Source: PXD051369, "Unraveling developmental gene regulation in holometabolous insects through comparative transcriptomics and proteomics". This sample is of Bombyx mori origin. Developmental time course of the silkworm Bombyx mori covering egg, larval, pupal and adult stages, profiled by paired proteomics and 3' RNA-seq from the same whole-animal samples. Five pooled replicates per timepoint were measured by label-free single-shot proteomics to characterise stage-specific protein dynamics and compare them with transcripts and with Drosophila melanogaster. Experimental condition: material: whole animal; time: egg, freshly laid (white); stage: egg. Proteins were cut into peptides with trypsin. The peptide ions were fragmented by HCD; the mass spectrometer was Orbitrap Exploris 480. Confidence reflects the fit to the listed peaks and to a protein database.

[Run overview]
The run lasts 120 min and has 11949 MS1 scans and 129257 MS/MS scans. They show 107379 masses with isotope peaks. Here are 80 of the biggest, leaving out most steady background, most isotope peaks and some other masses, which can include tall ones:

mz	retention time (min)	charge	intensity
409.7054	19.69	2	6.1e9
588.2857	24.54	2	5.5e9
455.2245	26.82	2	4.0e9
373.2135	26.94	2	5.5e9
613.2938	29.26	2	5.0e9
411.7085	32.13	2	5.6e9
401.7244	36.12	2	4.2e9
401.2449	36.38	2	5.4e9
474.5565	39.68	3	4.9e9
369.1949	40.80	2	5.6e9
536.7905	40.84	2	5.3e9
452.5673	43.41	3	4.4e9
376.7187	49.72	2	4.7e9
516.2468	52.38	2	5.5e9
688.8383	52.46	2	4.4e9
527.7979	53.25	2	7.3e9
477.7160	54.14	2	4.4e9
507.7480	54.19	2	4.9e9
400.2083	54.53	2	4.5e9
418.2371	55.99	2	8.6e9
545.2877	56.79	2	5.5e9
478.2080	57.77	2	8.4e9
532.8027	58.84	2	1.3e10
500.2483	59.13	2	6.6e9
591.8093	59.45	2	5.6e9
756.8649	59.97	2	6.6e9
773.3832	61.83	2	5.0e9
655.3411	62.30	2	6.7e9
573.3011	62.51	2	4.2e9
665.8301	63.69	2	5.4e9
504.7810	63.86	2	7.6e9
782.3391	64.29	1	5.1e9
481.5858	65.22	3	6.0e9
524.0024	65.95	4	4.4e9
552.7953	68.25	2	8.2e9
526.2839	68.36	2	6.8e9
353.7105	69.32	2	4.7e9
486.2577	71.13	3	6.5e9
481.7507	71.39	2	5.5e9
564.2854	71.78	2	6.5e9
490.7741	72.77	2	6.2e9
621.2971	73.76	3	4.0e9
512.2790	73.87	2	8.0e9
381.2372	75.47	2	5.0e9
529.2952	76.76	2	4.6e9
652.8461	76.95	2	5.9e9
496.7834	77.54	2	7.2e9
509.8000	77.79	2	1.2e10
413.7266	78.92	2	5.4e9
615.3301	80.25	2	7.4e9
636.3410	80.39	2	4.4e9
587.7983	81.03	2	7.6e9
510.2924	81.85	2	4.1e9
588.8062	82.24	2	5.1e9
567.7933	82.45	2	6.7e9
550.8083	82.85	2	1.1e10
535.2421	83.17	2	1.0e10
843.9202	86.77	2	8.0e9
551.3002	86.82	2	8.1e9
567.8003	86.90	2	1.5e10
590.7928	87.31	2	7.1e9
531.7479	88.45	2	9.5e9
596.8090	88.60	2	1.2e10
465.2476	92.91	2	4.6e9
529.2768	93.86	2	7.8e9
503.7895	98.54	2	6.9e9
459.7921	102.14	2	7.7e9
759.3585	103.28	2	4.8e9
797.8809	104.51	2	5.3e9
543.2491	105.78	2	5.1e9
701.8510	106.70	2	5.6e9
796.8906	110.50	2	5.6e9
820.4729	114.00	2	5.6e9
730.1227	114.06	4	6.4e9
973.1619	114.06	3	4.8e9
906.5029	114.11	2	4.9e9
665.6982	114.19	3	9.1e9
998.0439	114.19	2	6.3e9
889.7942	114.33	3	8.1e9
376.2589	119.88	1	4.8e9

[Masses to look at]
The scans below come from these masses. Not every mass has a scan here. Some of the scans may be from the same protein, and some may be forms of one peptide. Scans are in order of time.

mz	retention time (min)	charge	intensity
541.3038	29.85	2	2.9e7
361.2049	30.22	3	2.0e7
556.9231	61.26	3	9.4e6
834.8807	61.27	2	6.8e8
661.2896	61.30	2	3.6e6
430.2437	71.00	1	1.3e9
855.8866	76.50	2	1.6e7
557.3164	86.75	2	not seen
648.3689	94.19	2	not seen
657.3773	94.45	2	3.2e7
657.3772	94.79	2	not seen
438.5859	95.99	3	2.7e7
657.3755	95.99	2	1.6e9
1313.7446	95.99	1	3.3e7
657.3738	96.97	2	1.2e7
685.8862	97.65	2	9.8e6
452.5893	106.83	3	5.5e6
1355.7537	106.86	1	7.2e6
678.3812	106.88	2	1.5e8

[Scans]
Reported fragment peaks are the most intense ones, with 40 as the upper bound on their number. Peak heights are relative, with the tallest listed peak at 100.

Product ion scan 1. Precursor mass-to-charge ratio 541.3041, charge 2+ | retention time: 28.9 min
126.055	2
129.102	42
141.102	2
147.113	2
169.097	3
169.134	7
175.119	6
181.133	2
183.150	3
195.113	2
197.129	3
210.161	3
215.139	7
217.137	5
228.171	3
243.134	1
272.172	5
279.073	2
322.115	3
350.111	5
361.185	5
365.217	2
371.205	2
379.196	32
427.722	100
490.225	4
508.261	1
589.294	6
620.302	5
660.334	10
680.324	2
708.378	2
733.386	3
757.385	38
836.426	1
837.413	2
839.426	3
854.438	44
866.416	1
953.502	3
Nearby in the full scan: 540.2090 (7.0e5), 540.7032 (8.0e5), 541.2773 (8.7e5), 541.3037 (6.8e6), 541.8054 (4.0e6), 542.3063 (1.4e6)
Leading candidate: KVPPAVEGER
Assignment confidence: 99%
Protein: Heat shock protein hsp 19.9 (Hsp19.9, Q5R1P7)
What each peak is: y1 175.119; y3 361.185; y4 490.225; y5 589.294; y6 660.334; y7 757.385; y7++ 379.196; y8 854.438; y8++ 427.722; y9 953.502; b2 228.171; y8-H2O 836.426; y8-NH3 837.413; b2-H2O 210.161; internal PA-CO 141.102; internal PA 169.097; internal VP-CO 169.134; internal PP 195.113; internal VP 197.129; internal VPPA 365.217

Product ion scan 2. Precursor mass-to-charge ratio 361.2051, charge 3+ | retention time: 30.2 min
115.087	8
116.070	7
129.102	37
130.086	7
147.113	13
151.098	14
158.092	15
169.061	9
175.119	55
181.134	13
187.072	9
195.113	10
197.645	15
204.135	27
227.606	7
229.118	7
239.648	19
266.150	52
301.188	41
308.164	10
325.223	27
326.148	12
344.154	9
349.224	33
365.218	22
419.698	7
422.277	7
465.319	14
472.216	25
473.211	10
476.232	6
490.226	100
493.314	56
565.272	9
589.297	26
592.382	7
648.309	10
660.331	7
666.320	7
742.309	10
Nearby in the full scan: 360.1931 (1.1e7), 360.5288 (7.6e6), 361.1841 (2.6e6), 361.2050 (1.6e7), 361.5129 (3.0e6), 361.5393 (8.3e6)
Same neutral mass as scan 1, at another charge. Shared peaks include scan 1's y1, y4, y5 and y6.
Leading candidate: KVPPAVEGER
Assignment confidence: 99%
Protein: Heat shock protein hsp 19.9 (Hsp19.9, Q5R1P7)
What each peak is: y1 175.119; y4 490.226; y5 589.297; y6 660.331; b3 325.223; b4 422.277; b5 493.314; b6 592.382; y1-NH3 158.092; y3-NH3 344.154; y4-H2O 472.216; a5 465.319; internal EG-H2O 169.061; internal EG 187.072; internal PP 195.113; internal VE 229.118; internal PPA 266.150; internal VPPA 365.218

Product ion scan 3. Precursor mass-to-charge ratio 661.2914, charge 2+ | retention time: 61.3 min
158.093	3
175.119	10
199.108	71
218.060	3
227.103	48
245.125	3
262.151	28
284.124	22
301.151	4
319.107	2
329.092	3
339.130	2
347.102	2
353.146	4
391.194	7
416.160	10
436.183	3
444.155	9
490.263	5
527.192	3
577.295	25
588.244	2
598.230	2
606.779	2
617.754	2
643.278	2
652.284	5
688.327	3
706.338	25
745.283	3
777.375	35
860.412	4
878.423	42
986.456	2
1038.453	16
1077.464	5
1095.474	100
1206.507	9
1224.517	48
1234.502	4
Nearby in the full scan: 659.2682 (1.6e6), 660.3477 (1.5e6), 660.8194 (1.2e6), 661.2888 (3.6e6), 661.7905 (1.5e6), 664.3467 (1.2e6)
Leading candidate: PEGC(cam)TAESVESR
Assignment confidence: 99%
Protein: Heat shock protein hsp 19.9 (Hsp19.9, Q5R1P7)
What each peak is: y1 175.119; y2 262.151; y3 391.194; y4 490.263; y5 577.295; y6 706.338; y7 777.375; y8 878.423; y9 1038.453; y10 1095.474; y11 1224.517; b2 227.103; b3 284.124; b4 444.155; b7 745.283; y1-NH3 158.093; y2-NH3 245.125; y6-H2O 688.327; y8-H2O 860.412; y10-H2O 1077.464; y11-H2O 1206.507; b5-H2O 527.192; b6-H2O 598.230; a2 199.108; a4 416.160; parent-H2O++ 652.284; internal GC(cam) 218.060; internal GC(cam)T 319.107; internal EGC(cam)-H2O 329.092; internal EGC(cam) 347.102

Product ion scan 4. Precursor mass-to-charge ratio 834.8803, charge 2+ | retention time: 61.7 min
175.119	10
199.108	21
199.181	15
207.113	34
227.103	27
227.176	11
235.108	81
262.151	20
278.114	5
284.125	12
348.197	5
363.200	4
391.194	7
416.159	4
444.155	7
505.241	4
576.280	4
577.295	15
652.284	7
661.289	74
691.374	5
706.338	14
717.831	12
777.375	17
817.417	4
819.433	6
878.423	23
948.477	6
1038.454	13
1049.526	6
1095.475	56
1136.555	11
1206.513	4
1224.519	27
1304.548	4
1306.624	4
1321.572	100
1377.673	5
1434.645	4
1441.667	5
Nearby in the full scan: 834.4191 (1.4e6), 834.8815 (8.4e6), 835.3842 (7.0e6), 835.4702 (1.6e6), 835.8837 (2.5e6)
Compared with scan 3, this peptide measures about 347.18 Da heavier. The two peak together, so the shorter may have broken off the longer in the ion source. Shared peaks include that scan's y3, y5, y6, y7, y8, y9, y10 and y11.
Leading candidate: YALPEGC(cam)TAESVESR
Assignment confidence: 99%
Protein: Heat shock protein hsp 19.9 (Hsp19.9, Q5R1P7)
What each peak is: y1 175.119; y2 262.151; y3 391.194; y5 577.295; y6 706.338; y7 777.375; y8 878.423; y9 1038.454; y10 1095.475; y11 1224.519; y12 1321.572; y12++ 661.289; y13 1434.645; y13++ 717.831; b2 235.108; y11-H2O 1206.513; y12-NH3 1304.548; y12-H2O++ 652.284; a2 207.113; internal PE-CO 199.108; internal PE 227.103; internal PEG 284.125; internal PEGC(cam) 444.155
Probably co-isolated: LIASM(ox)STEQLSQTSR, charge 2, m/z 834.42; its peaks: b2 227.176; y3 363.200; y6 691.374; y7 819.433; y8 948.477; y9 1049.526; y10 1136.555; y13 1441.667

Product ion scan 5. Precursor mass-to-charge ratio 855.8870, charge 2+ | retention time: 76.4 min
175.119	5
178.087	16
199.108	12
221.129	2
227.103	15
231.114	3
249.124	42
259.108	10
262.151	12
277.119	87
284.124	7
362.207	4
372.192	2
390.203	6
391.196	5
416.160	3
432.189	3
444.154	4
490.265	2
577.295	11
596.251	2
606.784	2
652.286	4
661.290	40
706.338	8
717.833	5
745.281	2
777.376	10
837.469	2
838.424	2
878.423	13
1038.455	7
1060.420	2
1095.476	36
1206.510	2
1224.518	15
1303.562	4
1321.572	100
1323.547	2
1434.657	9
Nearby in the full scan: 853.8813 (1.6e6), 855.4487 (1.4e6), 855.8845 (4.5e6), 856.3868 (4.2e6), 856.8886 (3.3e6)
Relative to scan 4, this peptide measures about 42.01 Da heavier. The peaks in common include scan 4's y8, y9, y10, y11, y12, y12++, y13 and y13++. Moved by the same mass: that scan's b2 to 277.119.
Leading candidate: (ac)-YALPEGC(cam)TAESVESR
Assignment confidence: 70%
Protein: Heat shock protein hsp 19.9 (Hsp19.9, Q5R1P7), if the peptide is right
What each peak is: y1 175.119; y2 262.151; y3 391.196; y4 490.265; y5 577.295; y6 706.338; y7 777.376; y8 878.423; y9 1038.455; y10 1095.476; y11 1224.518; y12 1321.572; y12++ 661.290; y13 1434.657; y13++ 717.833; b2 277.119; b3 390.203; y11-H2O 1206.510; y12-H2O 1303.562; y12-H2O++ 652.286; b2-H2O 259.108; b3-H2O 372.192; a1 178.087; a2 249.124; a3 362.207; internal PE-CO 199.108; internal PE 227.103; internal PEG 284.124; internal PEGC(cam) 444.154

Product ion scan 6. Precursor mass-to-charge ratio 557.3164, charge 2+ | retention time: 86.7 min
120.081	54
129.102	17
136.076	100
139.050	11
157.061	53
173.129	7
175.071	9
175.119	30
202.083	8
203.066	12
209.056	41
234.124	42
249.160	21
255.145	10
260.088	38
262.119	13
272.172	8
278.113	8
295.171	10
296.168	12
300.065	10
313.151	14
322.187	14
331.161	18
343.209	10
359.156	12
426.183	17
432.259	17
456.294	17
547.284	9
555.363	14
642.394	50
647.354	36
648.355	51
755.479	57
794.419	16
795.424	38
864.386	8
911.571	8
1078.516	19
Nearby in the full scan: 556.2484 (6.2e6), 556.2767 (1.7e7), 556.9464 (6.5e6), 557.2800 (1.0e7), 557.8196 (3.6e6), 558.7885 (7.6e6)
Leading candidate: SDGVLSVIAPR
Assignment confidence: 99%
Protein: Heat shock protein hsp 19.9 (Hsp19.9, Q5R1P7)
What each peak is: y1 175.119; y2 272.172; y3 343.209; y4 456.294; y5 555.363; y6 642.394; y7 755.479; y9 911.571; b2 203.066; b3 260.088; b4 359.156; y2-NH3 255.145; a2 175.071; a4 331.161

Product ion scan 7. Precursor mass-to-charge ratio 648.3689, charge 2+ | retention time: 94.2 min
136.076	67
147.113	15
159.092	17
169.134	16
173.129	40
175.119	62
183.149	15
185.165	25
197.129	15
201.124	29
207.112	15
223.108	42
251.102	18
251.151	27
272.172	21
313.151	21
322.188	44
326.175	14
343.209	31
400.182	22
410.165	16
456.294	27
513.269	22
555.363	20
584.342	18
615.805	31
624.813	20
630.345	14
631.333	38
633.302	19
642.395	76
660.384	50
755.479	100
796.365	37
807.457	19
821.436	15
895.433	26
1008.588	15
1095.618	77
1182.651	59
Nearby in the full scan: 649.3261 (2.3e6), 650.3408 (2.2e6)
Compared with scan 6, the neutral mass is about 182.11 Da heavier. The peaks in common include that scan's y1, y2, y3, y4, y5, y6 and y7.
Leading candidate: LSSD(-h2o)GVLSVIAPR
Assignment confidence: 85%
Protein: Heat shock protein hsp 19.9 (Hsp19.9, Q5R1P7)
What each peak is: y1 175.119; y2 272.172; y3 343.209; y4 456.294; y5 555.363; y6 642.395; y7 755.479; y10 1008.588; y11 1095.618; y12 1182.651; b2 201.124; a2 173.129

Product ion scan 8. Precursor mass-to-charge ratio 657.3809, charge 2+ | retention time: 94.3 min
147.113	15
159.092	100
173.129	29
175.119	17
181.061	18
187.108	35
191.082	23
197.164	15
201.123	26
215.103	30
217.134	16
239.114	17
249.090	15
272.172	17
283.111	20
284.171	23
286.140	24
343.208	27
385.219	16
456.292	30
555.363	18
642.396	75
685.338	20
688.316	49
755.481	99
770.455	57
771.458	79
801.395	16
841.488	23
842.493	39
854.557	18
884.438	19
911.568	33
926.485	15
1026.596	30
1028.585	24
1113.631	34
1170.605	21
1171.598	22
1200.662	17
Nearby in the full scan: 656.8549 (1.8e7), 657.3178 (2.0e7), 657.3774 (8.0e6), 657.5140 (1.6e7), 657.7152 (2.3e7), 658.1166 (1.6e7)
Against scan 7, this peptide measures about 18.02 Da heavier. Shared peaks include that scan's b2, y1, y2, y3, y4, y5, y6 and y7. Moved by the same mass: scan 7's y10 to 1026.596, y11 to 1113.631, y12 to 1200.662.
Leading candidate: LSSDGVLSVIAPR
Assignment confidence: 90%
Protein: Heat shock protein hsp 19.9 (Hsp19.9, Q5R1P7)
What each peak is: y1 175.119; y2 272.172; y3 343.208; y4 456.292; y5 555.363; y6 642.396; y7 755.481; y8 854.557; y9 911.568; y10 1026.596; y11 1113.631; y12 1200.662; b2 201.123; a2 173.129

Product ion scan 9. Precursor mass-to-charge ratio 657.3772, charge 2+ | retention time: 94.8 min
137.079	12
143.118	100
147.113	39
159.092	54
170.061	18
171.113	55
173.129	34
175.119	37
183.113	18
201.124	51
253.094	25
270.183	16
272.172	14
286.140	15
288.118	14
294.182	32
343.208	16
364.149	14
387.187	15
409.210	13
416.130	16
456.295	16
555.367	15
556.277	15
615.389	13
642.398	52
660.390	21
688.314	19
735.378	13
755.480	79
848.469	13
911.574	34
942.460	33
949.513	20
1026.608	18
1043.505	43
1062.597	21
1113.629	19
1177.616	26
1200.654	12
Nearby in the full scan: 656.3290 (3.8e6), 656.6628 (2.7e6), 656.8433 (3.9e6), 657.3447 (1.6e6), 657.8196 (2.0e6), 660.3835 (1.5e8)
The same precursor as scan 8. The peaks in common include scan 8's y4, y5, y6, y7, y9, y10, y11 and y12.
Leading candidate: LSSDGVLSVIAPR
Assignment confidence: 99%
Protein: Heat shock protein hsp 19.9 (Hsp19.9, Q5R1P7)
What each peak is: y1 175.119; y2 272.172; y3 343.208; y4 456.295; y5 555.367; y6 642.398; y7 755.480; y9 911.574; y10 1026.608; y11 1113.629; y12 1200.654; b2 201.124; b2-H2O 183.113; a2 173.129; internal GVL 270.183

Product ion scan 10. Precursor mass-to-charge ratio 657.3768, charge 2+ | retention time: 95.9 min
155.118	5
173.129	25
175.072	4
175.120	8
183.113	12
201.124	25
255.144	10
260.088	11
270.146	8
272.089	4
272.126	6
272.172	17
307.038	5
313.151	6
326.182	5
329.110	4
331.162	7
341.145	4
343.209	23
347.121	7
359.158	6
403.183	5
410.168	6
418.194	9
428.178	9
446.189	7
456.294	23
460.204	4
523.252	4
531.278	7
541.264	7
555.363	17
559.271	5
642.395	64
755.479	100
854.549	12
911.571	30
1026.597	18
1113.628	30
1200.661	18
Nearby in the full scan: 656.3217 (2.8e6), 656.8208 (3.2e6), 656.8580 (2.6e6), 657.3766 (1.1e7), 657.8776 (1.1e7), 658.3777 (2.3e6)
The same precursor as scan 9. The peaks in common include that scan's y4, y5, y6, y7, y9, y10, y11 and y12.
Leading candidate: LSSDGVLSVIAPR
Assignment confidence: 99%
Protein: Heat shock protein hsp 19.9 (Hsp19.9, Q5R1P7)
What each peak is: y1 175.120; y2 272.172; y3 343.209; y4 456.294; y5 555.363; y6 642.395; y7 755.479; y8 854.549; y9 911.571; y10 1026.597; y11 1113.628; y12 1200.661; b2 201.124; b4 403.183; b5 460.204; b6 559.271; y2-NH3 255.144; y3-NH3 326.182; b2-H2O 183.113; b3-H2O 270.146; b6-H2O 541.264; a2 173.129; a6 531.278; internal SS 175.072; internal SDG 260.088; internal DGV 272.126; internal SSDG 347.121; internal SDGV 359.158

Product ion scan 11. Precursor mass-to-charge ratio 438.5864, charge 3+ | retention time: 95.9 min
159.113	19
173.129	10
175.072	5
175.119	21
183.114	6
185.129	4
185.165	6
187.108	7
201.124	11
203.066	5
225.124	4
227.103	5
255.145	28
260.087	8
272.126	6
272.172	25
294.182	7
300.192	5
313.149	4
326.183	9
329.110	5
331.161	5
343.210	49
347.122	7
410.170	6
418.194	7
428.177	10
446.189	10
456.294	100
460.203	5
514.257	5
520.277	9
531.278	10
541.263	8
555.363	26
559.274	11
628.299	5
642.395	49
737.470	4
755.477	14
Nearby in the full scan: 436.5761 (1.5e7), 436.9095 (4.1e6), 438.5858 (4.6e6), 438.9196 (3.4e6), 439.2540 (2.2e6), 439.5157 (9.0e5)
Same neutral mass as scan 10, in a different charge state and at about the same time. Recurring here: scan 10's b6, y1, y2, y3, y4, y5, y6 and y7.
Leading candidate: LSSDGVLSVIAPR
Assignment confidence: 99%
Protein: Heat shock protein hsp 19.9 (Hsp19.9, Q5R1P7)
What each peak is: y1 175.119; y2 272.172; y3 343.210; y4 456.294; y5 555.363; y6 642.395; y7 755.477; b2 201.124; b5 460.203; b6 559.274; y2-NH3 255.145; y3-NH3 326.183; y7-H2O 737.470; b2-H2O 183.114; b6-H2O 541.263; a2 173.129; a6 531.278; internal SV-CO 159.113; internal SS 175.072; internal IA 185.129; internal SV 187.108; internal SD 203.066; internal SDG 260.087; internal DGV 272.126; internal VLS 300.192; internal SSDG 347.122

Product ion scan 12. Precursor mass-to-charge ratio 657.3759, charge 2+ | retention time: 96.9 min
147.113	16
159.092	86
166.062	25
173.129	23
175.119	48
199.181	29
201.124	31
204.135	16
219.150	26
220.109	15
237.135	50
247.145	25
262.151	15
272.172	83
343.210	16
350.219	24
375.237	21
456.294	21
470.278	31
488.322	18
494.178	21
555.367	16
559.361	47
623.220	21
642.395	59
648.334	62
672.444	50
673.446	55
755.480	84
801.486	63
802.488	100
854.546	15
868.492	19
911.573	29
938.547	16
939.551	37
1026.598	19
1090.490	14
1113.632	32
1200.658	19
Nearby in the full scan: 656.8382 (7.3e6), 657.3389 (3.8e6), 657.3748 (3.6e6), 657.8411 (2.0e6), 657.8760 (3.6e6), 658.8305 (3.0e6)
The same neutral mass as scan 11, at another charge. Recurring here: that scan's b2, y1, y2, y3, y4, y5, y6 and y7.
Leading candidate: LSSDGVLSVIAPR
Assignment confidence: 99%
Protein: Heat shock protein hsp 19.9 (Hsp19.9, Q5R1P7)
What each peak is: y1 175.119; y2 272.172; y3 343.210; y4 456.294; y5 555.367; y6 642.395; y7 755.480; y8 854.546; y9 911.573; y10 1026.598; y11 1113.632; y12 1200.658; b2 201.124; a2 173.129

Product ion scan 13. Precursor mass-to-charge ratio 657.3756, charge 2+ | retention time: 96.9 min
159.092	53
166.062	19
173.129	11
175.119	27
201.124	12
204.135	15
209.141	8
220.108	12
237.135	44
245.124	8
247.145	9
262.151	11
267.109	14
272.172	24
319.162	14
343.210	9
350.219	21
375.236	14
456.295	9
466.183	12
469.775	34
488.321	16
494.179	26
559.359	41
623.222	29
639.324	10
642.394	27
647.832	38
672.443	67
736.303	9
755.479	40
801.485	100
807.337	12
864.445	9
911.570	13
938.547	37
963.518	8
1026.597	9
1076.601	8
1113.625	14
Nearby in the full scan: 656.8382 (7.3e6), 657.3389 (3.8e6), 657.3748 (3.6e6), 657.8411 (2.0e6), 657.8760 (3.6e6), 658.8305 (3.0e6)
Same precursor as scan 12 and at about the same time. Recurring here: that scan's y2, y3, y4, y6, y7, y9, y10 and y11.
Leading candidate: LSSDGVLSVIAPR
Assignment confidence: 98%
Protein: Heat shock protein hsp 19.9 (Hsp19.9, Q5R1P7)
What each peak is: y1 175.119; y2 272.172; y3 343.210; y4 456.295; y6 642.394; y7 755.479; y9 911.570; y10 1026.597; y11 1113.625; b2 201.124; a2 173.129

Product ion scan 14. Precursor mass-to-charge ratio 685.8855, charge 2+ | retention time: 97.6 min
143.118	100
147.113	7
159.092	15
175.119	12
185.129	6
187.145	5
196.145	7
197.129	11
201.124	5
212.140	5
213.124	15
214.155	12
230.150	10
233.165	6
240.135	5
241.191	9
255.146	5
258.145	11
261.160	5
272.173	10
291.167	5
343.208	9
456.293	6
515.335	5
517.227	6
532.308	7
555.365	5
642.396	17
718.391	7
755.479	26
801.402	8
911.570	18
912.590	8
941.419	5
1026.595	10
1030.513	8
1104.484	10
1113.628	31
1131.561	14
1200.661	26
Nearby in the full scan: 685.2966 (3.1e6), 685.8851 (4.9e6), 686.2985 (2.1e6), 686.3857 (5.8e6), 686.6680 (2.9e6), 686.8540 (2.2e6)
Relative to scan 8, this peptide measures about 57.01 Da heavier. Shared peaks include that scan's y4, y5, y6, y7, y9, y10, y11 and y12.
Leading candidate: (cam)-LSSDGVLSVIAPR
Assignment confidence: 85%
Protein: Heat shock protein hsp 19.9 (Hsp19.9, Q5R1P7)
What each peak is: y1 175.119; y2 272.173; y3 343.208; y4 456.293; y5 555.365; y6 642.396; y7 755.479; y9 911.570; y10 1026.595; y11 1113.628; y12 1200.661; b2 258.145; b5 517.227; y2-NH3 255.146; b2-H2O 240.135; a1 143.118; a2 230.150; internal IA 185.129; internal LS 201.124

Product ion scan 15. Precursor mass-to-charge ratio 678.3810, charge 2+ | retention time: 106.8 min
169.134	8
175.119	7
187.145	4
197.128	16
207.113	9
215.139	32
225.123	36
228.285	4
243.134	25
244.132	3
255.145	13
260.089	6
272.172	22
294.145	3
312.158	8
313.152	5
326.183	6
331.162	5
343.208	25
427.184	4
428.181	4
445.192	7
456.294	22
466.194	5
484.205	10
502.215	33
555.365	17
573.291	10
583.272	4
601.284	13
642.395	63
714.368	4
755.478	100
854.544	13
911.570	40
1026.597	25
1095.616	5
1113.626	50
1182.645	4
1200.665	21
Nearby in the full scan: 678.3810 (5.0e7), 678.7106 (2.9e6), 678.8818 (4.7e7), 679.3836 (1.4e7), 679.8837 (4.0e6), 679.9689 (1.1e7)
Compared with scan 14, the neutral mass is about 15.01 Da lighter. Recurring here: that scan's y4, y5, y6, y7, y9, y10, y11 and y12. Shifted by that mass: that scan's b2 to 243.134, b5 to 502.215.
Leading candidate: (ac)-LSSDGVLSVIAPR
Assignment confidence: 85%
Protein: Heat shock protein hsp 19.9 (Hsp19.9, Q5R1P7)
What each peak is: y1 175.119; y2 272.172; y3 343.208; y4 456.294; y5 555.365; y6 642.395; y7 755.478; y8 854.544; y9 911.570; y10 1026.597; y11 1113.626; y12 1200.665; b2 243.134; b4 445.192; b5 502.215; b6 601.284; b7 714.368; y2-NH3 255.145; y3-NH3 326.183; y11-H2O 1095.616; y12-H2O 1182.645; b2-H2O 225.123; b3-H2O 312.158; b4-H2O 427.184; b5-H2O 484.205; b6-H2O 583.272; a2 215.139; a6 573.291; internal SDG 260.089

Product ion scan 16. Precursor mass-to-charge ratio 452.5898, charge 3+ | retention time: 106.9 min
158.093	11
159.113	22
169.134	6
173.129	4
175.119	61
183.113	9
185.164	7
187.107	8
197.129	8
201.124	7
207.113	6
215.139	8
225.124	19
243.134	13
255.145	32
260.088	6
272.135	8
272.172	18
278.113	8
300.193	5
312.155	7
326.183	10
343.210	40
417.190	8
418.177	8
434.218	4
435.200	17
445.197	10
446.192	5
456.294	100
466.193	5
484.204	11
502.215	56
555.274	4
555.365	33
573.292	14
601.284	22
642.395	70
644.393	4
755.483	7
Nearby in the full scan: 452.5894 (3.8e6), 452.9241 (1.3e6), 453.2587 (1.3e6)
Same neutral mass as scan 15, in a different charge state and at about the same time. Shared peaks include scan 15's b6, y1, y2, y3, y4, y5, y6 and y7.
Leading candidate: (ac)-LSSDGVLSVIAPR
Assignment confidence: 90%
Protein: Heat shock protein hsp 19.9 (Hsp19.9, Q5R1P7)
What each peak is: y1 175.119; y2 272.172; y3 343.210; y4 456.294; y5 555.365; y6 642.395; y7 755.483; b2 243.134; b4 445.197; b5 502.215; b6 601.284; y1-NH3 158.093; y2-NH3 255.145; y3-NH3 326.183; b2-H2O 225.124; b3-H2O 312.155; b5-H2O 484.204; a2 215.139; a6 573.292; internal SV-CO 159.113; internal LS-CO 173.129; internal LS-H2O 183.113; internal SV 187.107; internal LS 201.124; internal SDG 260.088; internal VLS 300.193

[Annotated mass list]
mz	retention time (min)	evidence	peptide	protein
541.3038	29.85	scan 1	KVPPAVEGER	Hsp19.9
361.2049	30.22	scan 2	KVPPAVEGER	Hsp19.9
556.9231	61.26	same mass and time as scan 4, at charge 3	YALPEGC(cam)TAESVESR	Hsp19.9
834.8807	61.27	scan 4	YALPEGC(cam)TAESVESR	Hsp19.9
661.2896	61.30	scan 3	PEGC(cam)TAESVESR	Hsp19.9
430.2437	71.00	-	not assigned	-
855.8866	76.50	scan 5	(ac)-YALPEGC(cam)TAESVESR (uncertain)	Hsp19.9, if the peptide is right
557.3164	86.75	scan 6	SDGVLSVIAPR	Hsp19.9
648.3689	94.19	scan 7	LSSD(-h2o)GVLSVIAPR	Hsp19.9
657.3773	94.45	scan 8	LSSDGVLSVIAPR	Hsp19.9
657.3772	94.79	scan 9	LSSDGVLSVIAPR	Hsp19.9
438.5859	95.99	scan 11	LSSDGVLSVIAPR	Hsp19.9
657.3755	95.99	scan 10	LSSDGVLSVIAPR	Hsp19.9
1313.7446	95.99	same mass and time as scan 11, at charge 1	LSSDGVLSVIAPR	Hsp19.9
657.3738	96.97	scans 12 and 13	LSSDGVLSVIAPR	Hsp19.9
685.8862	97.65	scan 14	(cam)-LSSDGVLSVIAPR	Hsp19.9
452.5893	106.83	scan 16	(ac)-LSSDGVLSVIAPR	Hsp19.9
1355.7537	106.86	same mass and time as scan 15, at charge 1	(ac)-LSSDGVLSVIAPR	Hsp19.9
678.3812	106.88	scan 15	(ac)-LSSDGVLSVIAPR	Hsp19.9

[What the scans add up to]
- Scans 1, 2, 3, 4, 6, 7, 8, 9, 10, 11, 12, 13, 14, 15 and 16: 5 peptides of Heat shock protein hsp 19.9 (Hsp19.9, Q5R1P7). These scans cover residues 117-154 of its 177 residues. Scan 5 may belong here too.